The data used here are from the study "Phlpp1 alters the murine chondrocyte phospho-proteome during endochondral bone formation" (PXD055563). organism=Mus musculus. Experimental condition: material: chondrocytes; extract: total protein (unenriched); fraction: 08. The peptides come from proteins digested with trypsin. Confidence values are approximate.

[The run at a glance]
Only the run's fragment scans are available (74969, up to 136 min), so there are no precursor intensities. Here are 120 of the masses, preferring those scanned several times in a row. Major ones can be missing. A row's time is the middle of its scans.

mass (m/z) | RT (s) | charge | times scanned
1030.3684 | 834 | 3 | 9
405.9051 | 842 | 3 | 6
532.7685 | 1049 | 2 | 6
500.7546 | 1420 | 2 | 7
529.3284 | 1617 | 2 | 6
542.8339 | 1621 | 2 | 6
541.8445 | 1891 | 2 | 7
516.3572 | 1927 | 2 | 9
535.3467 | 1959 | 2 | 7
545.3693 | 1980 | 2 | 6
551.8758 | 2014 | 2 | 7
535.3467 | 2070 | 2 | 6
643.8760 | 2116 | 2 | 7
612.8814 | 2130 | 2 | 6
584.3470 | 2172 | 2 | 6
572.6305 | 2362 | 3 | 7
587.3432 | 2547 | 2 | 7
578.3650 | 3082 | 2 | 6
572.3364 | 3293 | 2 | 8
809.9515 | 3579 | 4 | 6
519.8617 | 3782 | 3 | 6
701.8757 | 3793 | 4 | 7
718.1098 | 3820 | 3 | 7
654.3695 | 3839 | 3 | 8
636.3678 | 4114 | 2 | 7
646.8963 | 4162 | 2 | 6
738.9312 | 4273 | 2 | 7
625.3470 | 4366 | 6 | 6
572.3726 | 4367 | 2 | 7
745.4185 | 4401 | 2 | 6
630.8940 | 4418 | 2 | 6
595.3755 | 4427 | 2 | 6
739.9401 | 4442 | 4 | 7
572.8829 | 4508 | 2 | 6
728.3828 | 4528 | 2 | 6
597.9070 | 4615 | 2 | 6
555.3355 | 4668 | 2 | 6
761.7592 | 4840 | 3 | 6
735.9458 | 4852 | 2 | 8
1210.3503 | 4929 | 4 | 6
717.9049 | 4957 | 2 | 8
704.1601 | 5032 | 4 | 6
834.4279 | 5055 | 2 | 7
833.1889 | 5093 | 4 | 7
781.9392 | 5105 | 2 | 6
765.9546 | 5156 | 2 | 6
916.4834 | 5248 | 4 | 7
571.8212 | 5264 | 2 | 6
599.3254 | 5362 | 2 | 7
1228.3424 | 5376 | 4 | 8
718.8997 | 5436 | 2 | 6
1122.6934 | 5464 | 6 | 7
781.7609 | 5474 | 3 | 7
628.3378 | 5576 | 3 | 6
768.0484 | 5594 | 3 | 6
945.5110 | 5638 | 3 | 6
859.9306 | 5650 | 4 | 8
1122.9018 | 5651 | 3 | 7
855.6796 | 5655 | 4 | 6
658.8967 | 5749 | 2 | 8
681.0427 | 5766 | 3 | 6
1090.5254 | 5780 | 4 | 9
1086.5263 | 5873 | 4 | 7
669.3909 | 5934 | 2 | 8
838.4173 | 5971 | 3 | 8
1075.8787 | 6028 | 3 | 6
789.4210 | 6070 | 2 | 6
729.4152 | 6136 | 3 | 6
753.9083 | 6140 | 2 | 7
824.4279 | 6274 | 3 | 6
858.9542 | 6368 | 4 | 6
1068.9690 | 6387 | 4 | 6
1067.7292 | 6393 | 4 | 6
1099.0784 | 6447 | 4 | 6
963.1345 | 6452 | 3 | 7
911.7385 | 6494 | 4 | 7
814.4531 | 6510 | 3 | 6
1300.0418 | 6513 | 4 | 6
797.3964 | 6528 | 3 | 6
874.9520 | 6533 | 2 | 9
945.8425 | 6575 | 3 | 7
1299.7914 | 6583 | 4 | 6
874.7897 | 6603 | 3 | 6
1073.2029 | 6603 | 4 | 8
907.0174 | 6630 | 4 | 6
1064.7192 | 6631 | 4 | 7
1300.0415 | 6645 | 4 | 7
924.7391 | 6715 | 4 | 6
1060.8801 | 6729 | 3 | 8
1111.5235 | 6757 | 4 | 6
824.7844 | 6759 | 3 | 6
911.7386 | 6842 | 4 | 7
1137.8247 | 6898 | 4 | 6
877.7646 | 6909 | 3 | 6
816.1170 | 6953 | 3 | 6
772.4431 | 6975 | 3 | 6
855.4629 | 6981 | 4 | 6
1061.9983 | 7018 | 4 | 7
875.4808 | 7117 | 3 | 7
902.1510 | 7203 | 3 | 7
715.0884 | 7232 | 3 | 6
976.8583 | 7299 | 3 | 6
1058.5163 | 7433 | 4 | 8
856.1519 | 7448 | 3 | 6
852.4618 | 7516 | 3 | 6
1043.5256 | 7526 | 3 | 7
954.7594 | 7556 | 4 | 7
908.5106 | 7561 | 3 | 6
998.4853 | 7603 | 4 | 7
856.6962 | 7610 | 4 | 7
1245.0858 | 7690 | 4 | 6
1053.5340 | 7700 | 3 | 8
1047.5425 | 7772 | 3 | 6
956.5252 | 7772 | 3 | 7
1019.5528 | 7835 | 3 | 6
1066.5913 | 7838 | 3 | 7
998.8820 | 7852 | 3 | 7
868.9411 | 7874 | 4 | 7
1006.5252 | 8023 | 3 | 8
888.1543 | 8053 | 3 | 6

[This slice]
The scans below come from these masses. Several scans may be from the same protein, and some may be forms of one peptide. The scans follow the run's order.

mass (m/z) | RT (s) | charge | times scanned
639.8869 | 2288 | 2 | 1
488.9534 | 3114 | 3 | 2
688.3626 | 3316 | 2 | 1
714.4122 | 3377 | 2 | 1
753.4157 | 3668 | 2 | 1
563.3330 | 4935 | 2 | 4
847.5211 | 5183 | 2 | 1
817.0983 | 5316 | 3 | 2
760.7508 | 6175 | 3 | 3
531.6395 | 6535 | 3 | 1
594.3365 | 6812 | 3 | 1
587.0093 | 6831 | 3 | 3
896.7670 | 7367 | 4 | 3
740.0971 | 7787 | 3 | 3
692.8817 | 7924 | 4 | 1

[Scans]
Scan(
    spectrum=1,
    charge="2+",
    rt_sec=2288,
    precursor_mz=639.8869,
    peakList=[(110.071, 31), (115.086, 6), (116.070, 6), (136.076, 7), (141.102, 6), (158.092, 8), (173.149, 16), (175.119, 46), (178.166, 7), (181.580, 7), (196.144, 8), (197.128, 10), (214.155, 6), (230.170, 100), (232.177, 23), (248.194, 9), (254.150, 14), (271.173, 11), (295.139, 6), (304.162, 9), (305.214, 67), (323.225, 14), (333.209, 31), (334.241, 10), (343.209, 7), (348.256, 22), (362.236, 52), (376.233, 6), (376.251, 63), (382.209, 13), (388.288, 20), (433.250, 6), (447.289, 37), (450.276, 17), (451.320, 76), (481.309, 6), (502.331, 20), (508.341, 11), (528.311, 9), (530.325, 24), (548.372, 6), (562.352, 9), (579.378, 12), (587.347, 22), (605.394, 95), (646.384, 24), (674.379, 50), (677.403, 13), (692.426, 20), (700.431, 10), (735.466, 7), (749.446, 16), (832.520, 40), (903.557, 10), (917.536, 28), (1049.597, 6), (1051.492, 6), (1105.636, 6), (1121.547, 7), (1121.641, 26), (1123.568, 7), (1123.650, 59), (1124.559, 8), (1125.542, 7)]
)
Best candidate: [+304.2071]-GPAGSPGK[+304.2071]
Assignment confidence: 99%
Peak annotations: 605.39 y3, 451.32 y1, 305.21 intact tag, 362.24 b1, 674.38 b5, 917.54 y7, 530.33 b3, 646.38 a5, 587.35 b4, 502.33 a3, 692.43 y4, 749.45 y5, 508.34 y2, 334.24 a1

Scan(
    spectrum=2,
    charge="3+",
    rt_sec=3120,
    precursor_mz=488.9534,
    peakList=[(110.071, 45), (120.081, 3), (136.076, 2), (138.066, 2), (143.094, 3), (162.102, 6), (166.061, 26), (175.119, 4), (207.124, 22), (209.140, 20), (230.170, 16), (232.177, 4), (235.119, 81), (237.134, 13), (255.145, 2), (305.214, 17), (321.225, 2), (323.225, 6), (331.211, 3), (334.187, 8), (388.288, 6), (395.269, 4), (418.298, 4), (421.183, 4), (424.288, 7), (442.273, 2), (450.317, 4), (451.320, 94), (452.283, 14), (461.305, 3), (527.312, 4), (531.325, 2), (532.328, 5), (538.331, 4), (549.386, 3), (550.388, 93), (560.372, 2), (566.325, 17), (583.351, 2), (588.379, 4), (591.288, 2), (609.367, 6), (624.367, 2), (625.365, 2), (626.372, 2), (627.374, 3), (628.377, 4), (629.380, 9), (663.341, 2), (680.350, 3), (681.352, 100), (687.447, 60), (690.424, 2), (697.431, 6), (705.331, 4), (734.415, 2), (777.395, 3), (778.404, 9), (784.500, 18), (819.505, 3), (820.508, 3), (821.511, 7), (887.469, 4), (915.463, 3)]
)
Best candidate: [+304.2071]-FNDPHVK[+304.2071]
Assignment confidence: 99%
Peak annotations: 681.35 b3, 451.32 y1, 550.39 y2, 235.12 internal PH, 687.45 y3, 110.07 immonium H, 207.12 internal PH-CO, 209.14 internal HV-CO, 784.50 y4, 566.33 b2, 305.21 intact tag, 452.28 b1, 237.13 internal HV, 778.40 b4, 334.19 internal PHV, 424.29 a1, 887.47 a5, 538.33 a2, 120.08 immonium F, 915.46 b5, 663.34 b3-H2O

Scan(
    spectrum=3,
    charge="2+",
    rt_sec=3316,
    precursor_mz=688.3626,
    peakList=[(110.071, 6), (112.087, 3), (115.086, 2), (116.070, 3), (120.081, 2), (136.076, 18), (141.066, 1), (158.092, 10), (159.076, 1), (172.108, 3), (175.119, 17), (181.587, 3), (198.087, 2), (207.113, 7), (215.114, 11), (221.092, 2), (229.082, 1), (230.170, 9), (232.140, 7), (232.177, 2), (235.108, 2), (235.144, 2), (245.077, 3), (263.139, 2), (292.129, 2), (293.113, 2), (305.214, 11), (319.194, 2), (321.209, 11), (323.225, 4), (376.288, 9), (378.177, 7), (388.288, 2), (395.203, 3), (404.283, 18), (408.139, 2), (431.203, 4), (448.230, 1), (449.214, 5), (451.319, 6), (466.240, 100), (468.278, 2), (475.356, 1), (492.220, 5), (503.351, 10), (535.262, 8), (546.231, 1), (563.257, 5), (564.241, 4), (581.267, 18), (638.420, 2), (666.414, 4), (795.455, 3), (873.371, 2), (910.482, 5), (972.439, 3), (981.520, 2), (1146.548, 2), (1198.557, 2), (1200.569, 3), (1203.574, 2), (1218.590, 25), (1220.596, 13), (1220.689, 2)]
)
Best candidate: [+304.2071]-VVYEN[+0.9840]AYGR
Assignment confidence: 99%
Peak annotations: 466.24 y4, 136.08 immonium Y, 581.27 y5, 404.28 b1, 175.12 y1, 305.21 intact tag, 215.11 y2-NH3, 158.09 y1-NH3, 503.35 b2, 376.29 a1, 378.18 y3-NH3, 232.14 y2, 207.11 internal AY-CO, 449.21 y4-NH3, 910.48 b5, 666.41 b3, 564.24 y5-NH3, 395.20 y3, 795.46 b4, 972.44 y8, 112.09 immonium R-NH3, 245.08 internal EN[+0.9840], 263.14 internal VY, 235.14 internal VY-CO, 873.37 y7, 293.11 internal YE, 235.11 internal AY, 981.52 b6, 638.42 a3, 408.14 internal YEN[+0.9840], 221.09 internal YG, 292.13 internal AYG, 448.23 y4-H2O, 475.36 a2

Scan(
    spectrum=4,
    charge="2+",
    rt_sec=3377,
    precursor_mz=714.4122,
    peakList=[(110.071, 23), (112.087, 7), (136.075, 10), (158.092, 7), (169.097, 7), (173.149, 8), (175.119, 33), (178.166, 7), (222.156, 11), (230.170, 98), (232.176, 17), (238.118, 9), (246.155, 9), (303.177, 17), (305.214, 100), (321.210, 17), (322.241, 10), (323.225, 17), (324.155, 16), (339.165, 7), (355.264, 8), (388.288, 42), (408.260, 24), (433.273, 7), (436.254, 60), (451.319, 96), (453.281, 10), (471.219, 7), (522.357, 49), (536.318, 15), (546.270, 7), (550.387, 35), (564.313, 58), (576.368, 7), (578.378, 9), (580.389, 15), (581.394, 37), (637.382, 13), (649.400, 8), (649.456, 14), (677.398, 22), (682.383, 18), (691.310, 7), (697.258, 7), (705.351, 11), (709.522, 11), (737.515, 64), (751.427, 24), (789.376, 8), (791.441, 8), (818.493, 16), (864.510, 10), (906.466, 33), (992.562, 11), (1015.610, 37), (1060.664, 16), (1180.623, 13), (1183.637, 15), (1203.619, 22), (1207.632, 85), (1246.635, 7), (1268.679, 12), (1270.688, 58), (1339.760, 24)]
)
Best candidate: [+304.2071]-MQINDAK[+304.2071]
Assignment confidence: 99%
Peak annotations: 305.21 intact tag, 451.32 y1, 436.25 b1, 564.31 b2, 522.36 y2, 906.47 b5, 751.43 y4, 408.26 a1, 677.40 b3, 536.32 a2, 637.38 y3, 992.56 y6, 864.51 y5, 649.40 a3, 791.44 b4, 471.22 internal QIND

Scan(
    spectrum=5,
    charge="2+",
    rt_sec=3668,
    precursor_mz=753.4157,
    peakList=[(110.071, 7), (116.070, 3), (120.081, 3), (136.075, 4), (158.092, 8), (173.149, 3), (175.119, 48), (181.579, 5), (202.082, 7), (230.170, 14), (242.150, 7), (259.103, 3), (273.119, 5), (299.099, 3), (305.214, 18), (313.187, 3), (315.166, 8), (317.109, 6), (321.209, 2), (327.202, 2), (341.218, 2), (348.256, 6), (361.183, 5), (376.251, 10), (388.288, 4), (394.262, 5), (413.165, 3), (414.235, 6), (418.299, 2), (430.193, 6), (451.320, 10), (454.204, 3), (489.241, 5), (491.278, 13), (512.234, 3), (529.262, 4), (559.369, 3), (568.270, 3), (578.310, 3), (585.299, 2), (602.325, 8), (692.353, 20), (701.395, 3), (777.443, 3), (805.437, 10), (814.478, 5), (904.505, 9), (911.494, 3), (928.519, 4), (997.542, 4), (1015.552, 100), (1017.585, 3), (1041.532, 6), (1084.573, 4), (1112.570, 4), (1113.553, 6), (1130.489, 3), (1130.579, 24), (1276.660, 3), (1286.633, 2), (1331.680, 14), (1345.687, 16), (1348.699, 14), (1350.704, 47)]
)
Best candidate: [+304.2071]-AN[+0.9840]SNLVLQADR
Assignment confidence: 99%
Peak annotations: 1015.55 y9, 175.12 y1, 1130.58 y10, 692.35 b4, 305.21 intact tag, 491.28 b2, 805.44 b5, 376.25 b1, 904.51 b6, 315.17 internal SNL, 158.09 y1-NH3, 602.33 y5, 202.08 internal SN, 242.15 internal LQ, 430.19 internal N[+0.9840]SNL, 348.26 a1, 1113.55 y10-NH3, 414.24 internal SNLV, 317.11 internal N[+0.9840]SN, 361.18 y3, 489.24 y4, 814.48 y7, 273.12 y2-NH3, 928.52 y8, 997.54 y9-H2O, 1112.57 y10-H2O, 701.40 y6, 911.49 y8-NH3, 777.44 a5, 299.10 internal N[+0.9840]SN-H2O, 578.31 b3, 313.19 internal LQA, 1017.59 b7, 327.20 internal NLV, 341.22 internal VLQ, 585.30 y5-NH3

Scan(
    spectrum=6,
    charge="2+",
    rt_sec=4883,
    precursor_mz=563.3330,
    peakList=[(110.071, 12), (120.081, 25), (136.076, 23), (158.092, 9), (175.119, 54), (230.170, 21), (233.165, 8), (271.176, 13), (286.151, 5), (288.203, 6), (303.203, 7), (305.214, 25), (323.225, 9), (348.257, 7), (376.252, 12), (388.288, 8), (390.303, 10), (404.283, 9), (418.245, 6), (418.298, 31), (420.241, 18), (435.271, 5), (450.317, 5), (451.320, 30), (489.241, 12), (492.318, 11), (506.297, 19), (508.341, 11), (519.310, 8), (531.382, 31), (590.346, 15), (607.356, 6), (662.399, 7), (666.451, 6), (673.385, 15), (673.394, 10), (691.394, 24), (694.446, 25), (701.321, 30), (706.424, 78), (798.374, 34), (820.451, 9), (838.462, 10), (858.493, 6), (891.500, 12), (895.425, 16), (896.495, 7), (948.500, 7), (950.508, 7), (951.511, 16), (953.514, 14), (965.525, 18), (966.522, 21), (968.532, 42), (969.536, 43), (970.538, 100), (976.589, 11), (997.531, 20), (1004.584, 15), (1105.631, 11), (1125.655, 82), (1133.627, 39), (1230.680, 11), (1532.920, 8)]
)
Best candidate: [+304.2071]-DVATFLR
Assignment confidence: 99%
Peak annotations: 1125.66 parent, 706.42 y6, 175.12 y1, 305.21 intact tag, 120.08 immonium F, 691.39 b4, 420.24 b1, 673.39 b4-H2O, 590.35 b3, 271.18 y2-NH3, 838.46 b5, 158.09 y1-NH3, 820.45 b5-H2O, 519.31 b2, 607.36 y5, 418.25 y3-NH3, 288.20 y2, 435.27 y3

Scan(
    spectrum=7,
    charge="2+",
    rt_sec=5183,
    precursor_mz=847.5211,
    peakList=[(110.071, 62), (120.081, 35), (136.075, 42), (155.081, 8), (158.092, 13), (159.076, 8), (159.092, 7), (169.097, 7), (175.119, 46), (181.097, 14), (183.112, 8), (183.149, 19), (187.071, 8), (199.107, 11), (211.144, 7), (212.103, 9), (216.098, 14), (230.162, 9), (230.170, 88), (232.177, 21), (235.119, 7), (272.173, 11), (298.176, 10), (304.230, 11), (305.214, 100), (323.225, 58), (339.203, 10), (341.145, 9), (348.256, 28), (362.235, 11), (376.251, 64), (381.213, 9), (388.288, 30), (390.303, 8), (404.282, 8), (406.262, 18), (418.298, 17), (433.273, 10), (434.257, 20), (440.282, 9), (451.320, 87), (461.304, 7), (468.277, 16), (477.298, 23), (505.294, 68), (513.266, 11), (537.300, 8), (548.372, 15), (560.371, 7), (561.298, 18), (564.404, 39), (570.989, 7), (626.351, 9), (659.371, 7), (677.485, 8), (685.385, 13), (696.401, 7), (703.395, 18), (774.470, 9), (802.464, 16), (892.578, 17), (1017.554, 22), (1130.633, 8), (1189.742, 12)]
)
Best candidate: [+304.2071]-AEPTVTNILK[+304.2071]
Assignment confidence: 99%
Peak annotations: 305.21 intact tag, 451.32 y1, 505.29 b2, 376.25 b1, 564.40 y2, 348.26 a1, 477.30 a2, 1017.55 b7, 703.40 b4, 892.58 y5, 802.46 b5, 685.39 b4-H2O, 1189.74 y8, 513.27 internal PTVTN, 298.18 internal PTV, 626.35 internal PTVTNI, 774.47 a5, 677.49 y3, 1130.63 b8

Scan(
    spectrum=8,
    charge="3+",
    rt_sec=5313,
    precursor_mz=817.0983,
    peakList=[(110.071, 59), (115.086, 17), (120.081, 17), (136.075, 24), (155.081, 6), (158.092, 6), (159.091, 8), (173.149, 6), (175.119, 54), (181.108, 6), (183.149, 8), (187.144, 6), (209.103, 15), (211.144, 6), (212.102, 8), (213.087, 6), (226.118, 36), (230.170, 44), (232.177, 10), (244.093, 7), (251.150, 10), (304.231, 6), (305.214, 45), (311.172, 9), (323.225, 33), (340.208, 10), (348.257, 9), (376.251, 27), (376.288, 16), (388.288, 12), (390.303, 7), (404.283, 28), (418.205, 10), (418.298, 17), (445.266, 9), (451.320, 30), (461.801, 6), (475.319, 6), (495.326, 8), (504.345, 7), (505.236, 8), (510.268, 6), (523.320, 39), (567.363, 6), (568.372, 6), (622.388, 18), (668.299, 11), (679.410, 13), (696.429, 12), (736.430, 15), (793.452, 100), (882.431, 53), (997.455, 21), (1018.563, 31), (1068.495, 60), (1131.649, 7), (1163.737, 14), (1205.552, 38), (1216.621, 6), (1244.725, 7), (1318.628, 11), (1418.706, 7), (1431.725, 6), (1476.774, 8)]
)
Best candidate: [+304.2071]-AFVGGGPQLLHADTIYSGADR
Assignment confidence: 99%
Peak annotations: 793.45 b6, 1068.50 y10, 110.07 immonium H, 175.12 y1, 882.43 y8, 305.21 intact tag, 523.32 b2, 1205.55 y11, 226.12 internal PQ, 1018.56 b8, 376.25 b1, 136.08 immonium Y, 997.46 y9, 622.39 b3, 120.08 immonium F, 209.10 internal HA, 736.43 b5, 679.41 b4, 668.30 y6, 1318.63 y12, 418.21 y4, 251.15 internal LH, 348.26 a1, 495.33 a2, 212.10 internal GGP, 505.24 y5, 1131.65 b9, 244.09 internal GAD, 1244.73 b10, 158.09 y1-NH3, 155.08 internal GP, 1431.73 y13, 181.11 internal HA-CO

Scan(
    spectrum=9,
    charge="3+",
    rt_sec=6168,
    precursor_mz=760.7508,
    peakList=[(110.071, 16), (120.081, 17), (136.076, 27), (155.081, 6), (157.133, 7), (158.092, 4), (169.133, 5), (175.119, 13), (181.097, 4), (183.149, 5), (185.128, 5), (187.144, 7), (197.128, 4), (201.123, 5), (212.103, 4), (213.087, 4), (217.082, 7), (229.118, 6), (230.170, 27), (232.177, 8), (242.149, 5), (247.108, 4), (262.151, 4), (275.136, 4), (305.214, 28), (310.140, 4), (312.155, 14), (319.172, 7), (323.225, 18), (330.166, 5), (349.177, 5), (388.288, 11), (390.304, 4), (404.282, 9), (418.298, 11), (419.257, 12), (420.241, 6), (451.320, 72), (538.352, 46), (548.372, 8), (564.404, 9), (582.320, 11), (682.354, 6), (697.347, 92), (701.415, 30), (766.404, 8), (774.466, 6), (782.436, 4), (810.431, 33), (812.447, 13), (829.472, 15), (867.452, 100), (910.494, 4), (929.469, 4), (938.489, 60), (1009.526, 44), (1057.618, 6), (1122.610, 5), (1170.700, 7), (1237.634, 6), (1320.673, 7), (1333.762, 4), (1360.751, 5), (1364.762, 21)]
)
Best candidate: [+304.2071]-NYDIGAALDTIQYSK[+304.2071]
Assignment confidence: 99%
Peak annotations: 867.45 b5, 697.35 b3, 451.32 y1, 938.49 b6, 538.35 y2, 1009.53 b7, 810.43 b4, 701.42 y3, 305.21 intact tag, 136.08 immonium Y, 829.47 y4, 312.16 internal LDT-H2O, 812.45 y4-NH3, 419.26 b1, 582.32 b2, 1320.67 b10-H2O, 217.08 internal DT, 157.13 internal AL-CO, 229.12 internal DI, 1237.63 b9, 242.15 internal IQ, 185.13 internal AL, 1122.61 b8, 201.12 internal DI-CO, 330.17 internal LDT, 910.49 a6, 782.44 a4

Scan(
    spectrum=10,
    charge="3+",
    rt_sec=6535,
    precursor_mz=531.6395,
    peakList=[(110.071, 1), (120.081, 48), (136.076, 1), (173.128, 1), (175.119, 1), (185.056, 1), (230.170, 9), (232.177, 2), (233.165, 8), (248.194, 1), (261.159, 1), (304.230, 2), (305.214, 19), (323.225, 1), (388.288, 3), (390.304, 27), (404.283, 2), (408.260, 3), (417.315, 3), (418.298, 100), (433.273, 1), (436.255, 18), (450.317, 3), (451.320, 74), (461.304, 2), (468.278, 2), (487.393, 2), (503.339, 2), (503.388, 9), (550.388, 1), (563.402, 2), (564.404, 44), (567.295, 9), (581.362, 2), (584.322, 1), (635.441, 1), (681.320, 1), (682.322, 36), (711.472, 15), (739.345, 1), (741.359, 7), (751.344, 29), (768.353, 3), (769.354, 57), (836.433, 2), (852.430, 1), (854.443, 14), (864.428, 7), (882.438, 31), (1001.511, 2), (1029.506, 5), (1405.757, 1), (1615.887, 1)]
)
Best candidate: [+304.2071]-MMDSLFLK[+304.2071]
Assignment confidence: 99%
Peak annotations: 451.32 y1, 769.35 b4, 120.08 immonium F, 564.40 y2, 682.32 b3, 882.44 b5, 751.34 b4-H2O, 305.21 intact tag, 436.26 b1, 711.47 y3, 854.44 a5, 567.30 b2, 233.17 internal LF-CO, 864.43 b5-H2O, 741.36 a4, 1029.51 b6, 408.26 a1, 1001.51 a6, 261.16 internal LF

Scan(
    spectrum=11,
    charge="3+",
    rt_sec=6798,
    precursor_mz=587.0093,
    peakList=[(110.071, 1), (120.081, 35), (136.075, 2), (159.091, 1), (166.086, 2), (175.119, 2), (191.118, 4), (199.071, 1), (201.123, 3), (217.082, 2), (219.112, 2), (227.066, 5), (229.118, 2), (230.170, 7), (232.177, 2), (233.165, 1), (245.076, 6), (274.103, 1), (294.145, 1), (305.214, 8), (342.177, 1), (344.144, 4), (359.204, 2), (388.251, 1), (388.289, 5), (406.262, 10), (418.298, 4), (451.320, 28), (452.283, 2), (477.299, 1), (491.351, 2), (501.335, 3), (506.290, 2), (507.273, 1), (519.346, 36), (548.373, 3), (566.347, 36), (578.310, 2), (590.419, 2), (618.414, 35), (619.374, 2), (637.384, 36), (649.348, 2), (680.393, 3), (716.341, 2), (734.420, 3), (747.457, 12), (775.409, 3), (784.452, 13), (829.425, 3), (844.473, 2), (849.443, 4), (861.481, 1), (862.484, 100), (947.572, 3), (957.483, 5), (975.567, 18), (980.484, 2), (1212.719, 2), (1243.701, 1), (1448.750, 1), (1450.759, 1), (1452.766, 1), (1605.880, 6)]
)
Best candidate: [+304.2071]-TLVEDLFADK[+304.2071]
Assignment confidence: 99%
Peak annotations: 862.48 b5, 637.38 y3, 566.35 y2, 519.35 b2, 120.08 immonium F, 618.41 b3, 451.32 y1, 975.57 b6, 784.45 y4, 747.46 b4, 406.26 b1, 305.21 intact tag, 245.08 internal ED, 227.07 internal ED-H2O, 191.12 internal FA-CO, 344.14 internal VED, 947.57 a6, 201.12 internal VE-CO, 501.34 b2-H2O, 844.47 b5-H2O, 229.12 internal VE, 590.42 a3, 219.11 internal FA, 619.37 y3-H2O, 491.35 a2, 217.08 internal ED-CO

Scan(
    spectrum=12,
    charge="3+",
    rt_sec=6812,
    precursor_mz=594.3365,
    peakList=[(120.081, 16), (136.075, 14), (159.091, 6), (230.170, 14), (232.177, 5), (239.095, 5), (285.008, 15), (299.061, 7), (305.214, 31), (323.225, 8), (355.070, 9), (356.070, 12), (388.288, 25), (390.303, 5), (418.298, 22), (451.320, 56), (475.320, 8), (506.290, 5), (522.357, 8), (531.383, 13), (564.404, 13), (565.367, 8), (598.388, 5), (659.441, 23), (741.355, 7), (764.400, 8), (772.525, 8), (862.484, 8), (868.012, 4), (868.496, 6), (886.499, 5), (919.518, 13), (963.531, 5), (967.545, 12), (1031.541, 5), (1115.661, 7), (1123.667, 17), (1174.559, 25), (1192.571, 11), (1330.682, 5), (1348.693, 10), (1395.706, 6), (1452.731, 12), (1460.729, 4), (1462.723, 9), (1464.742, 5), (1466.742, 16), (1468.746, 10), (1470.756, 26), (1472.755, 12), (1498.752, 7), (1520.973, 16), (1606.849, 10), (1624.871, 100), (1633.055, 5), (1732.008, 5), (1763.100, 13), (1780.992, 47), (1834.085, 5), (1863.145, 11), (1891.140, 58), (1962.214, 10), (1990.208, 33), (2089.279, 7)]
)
Best candidate: [+304.2071]-LGSGPDGAEEIK[+304.2071]
Assignment confidence: 25%
Peak annotations: 451.32 y1, 1780.99 parent, 305.21 intact tag, 418.30 b1, 564.40 y2, 475.32 b2, 390.30 a1, 1330.68 b11

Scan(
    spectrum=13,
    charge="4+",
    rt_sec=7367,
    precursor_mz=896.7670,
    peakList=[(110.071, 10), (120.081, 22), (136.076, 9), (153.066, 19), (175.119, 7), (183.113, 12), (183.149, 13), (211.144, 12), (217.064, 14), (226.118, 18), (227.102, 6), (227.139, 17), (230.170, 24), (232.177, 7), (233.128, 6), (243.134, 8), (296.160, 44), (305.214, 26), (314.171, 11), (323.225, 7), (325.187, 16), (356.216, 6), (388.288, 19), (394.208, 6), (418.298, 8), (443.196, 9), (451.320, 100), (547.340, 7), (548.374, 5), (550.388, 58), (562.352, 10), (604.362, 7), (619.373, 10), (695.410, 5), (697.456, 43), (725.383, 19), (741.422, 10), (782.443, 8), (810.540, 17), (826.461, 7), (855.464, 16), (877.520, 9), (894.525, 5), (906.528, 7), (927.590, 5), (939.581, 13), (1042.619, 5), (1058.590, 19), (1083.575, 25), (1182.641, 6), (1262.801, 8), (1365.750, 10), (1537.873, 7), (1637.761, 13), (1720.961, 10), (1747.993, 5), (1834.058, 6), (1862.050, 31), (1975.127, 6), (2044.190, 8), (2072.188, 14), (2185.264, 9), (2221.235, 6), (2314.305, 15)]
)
Best candidate: [+42.0106]-ALSM[+15.9949]PLNGLK[+304.2071]EEDK[+304.2071]EPLIELFVK[+304.2071]
Assignment confidence: 90%
Peak annotations: 451.32 y1, 550.39 y2, 296.16 b3-H2O, 697.46 y3, 305.21 intact tag, 120.08 immonium F, 810.54 y4, 227.14 b2, 325.19 internal PLN, 939.58 y5, 314.17 b3, 443.20 b4-H2O, 1262.80 y8, 356.22 internal LIE, 927.59 internal PLNGLK[+304.2071]

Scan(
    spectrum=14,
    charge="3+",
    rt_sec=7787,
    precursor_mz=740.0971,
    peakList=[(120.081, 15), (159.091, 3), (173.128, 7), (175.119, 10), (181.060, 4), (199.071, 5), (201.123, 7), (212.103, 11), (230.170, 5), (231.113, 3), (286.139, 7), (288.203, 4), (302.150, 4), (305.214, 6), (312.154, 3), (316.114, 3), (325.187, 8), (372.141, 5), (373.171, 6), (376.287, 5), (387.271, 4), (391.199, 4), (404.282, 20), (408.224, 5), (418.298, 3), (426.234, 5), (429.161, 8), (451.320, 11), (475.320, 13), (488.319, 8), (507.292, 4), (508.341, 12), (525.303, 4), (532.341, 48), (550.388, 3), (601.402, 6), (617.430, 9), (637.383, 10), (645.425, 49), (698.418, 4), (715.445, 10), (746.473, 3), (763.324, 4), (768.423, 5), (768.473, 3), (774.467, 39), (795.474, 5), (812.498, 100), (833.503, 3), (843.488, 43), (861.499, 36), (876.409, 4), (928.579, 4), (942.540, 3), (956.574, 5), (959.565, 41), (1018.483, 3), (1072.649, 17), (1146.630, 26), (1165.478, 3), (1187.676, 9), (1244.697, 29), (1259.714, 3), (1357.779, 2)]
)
Best candidate: [+304.2071]-VAGLESLGDLFPNLTVIR
Assignment confidence: 99%
Peak annotations: 812.50 y7, 645.43 b4, 532.34 b3, 843.49 b6-H2O, 959.57 y8, 774.47 b5, 861.50 b6, 1244.70 y11, 1146.63 b9, 404.28 b1, 1072.65 y9, 120.08 immonium F, 475.32 b2, 212.10 internal PN, 715.45 y6, 175.12 y1, 1187.68 y10, 617.43 a4, 325.19 internal PNL, 488.32 y4, 201.12 internal SL, 286.14 internal LGD, 173.13 internal SL-CO, 305.21 intact tag, 601.40 y5, 373.17 internal SLGD, 376.29 a1, 426.23 internal PNLT, 956.57 b7-H2O, 795.47 y7-NH3, 387.27 y3, 525.30 internal PNLTV, 288.20 y2, 698.42 y6-NH3, 746.47 a5, 1259.71 b10, 833.50 a6, 942.54 y8-NH3, 1357.78 y12

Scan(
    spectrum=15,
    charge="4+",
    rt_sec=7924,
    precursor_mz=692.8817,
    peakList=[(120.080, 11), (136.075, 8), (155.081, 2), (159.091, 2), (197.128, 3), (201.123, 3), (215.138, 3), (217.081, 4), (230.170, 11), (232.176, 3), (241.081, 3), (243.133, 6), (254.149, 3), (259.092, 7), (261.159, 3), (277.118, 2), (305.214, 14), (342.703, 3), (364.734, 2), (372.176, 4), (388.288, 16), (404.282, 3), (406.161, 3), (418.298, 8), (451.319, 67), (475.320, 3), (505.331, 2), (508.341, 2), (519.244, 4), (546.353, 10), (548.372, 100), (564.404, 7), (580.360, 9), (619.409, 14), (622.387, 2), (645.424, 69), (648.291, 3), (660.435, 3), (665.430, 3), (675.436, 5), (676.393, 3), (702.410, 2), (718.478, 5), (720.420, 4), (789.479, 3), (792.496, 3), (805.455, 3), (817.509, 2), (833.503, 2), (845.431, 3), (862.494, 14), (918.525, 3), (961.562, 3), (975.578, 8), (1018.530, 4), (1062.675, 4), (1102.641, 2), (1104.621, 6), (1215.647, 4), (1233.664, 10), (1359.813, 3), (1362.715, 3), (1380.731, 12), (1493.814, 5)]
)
Best candidate: TDVNK[+304.2071]IEEFLEEVLC[+57.0215]PPK[+304.2071]
Assignment confidence: 99%
Peak annotations: 548.37 y2, 645.42 y3, 451.32 y1, 305.21 intact tag, 862.49 b5, 1380.73 b9, 120.08 immonium F, 1233.66 b8, 975.58 b6, 259.09 internal EE, 1104.62 b7, 243.13 internal IE, 1493.81 b10, 675.44 internal K[+304.2071]IE, 372.18 internal IEE, 519.24 internal IEEF, 217.08 b2, 1215.65 b8-H2O, 805.46 y4, 660.44 internal NK[+304.2071]I, 789.48 internal NK[+304.2071]IE, 406.16 internal EEF, 241.08 internal EE-H2O, 261.16 internal FL, 1362.72 b9-H2O, 215.14 internal IE-CO, 277.12 internal EF

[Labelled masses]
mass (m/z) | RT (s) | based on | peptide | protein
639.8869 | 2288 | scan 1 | [+304.2071]-GPAGSPGK[+304.2071] | Col1a2
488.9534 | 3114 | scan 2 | [+304.2071]-FNDPHVK[+304.2071] | Snrnp200
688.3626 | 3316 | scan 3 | [+304.2071]-VVYEN[+0.9840]AYGR | Txnrd1
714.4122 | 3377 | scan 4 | [+304.2071]-MQINDAK[+304.2071] | Mphosph10
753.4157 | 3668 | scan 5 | [+304.2071]-AN[+0.9840]SNLVLQADR | Snrnp200
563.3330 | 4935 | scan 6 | [+304.2071]-DVATFLR | Snrnp200 (or a close relative)
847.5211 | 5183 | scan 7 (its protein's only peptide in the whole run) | [+304.2071]-AEPTVTNILK[+304.2071] | Med24 (rests on one peptide)
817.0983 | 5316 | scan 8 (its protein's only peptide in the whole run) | [+304.2071]-AFVGGGPQLLHADTIYSGADR | B9d2 (rests on one peptide)
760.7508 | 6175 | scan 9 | [+304.2071]-NYDIGAALDTIQYSK[+304.2071] | Sqstm1
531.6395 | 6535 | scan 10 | [+304.2071]-MMDSLFLK[+304.2071] | Mphosph10
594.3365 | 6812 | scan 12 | [+304.2071]-LGSGPDGAEEIK[+304.2071] (only a guess) | -
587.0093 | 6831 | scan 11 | [+304.2071]-TLVEDLFADK[+304.2071] | Snrnp200
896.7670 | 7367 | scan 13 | [+42.0106]-ALSM[+15.9949]PLNGLK[+304.2071]EEDK[+304.2071]EPLIELFVK[+304.2071] | Clic4
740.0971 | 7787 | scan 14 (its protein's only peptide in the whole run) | [+304.2071]-VAGLESLGDLFPNLTVIR | Igf1r (rests on one peptide)
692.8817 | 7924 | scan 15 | TDVNK[+304.2071]IEEFLEEVLC[+57.0215]PPK[+304.2071] | Clic4

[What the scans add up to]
- Scans 2, 5, 6 and 11: 4 peptides of U5 small nuclear ribonucleoprotein 200 kDa helicase (Snrnp200, Q6P4T2). These scans cover residues 15-25, 660-666, 795-804 and 1884-1890 of its 2136 residues. 1 of the peptides could also come from a close relative.
- Scans 4 and 10: 2 peptides of U3 small nucleolar ribonucleoprotein protein MPP10 (Mphosph10, Q810V0). These scans cover residues 500-507 and 656-662 of its 681 residues.
- Scans 13 and 15: 2 peptides of Chloride intracellular channel protein 4 (Clic4, Q9QYB1). These scans cover residues 2-24 and 86-103 of its 253 residues.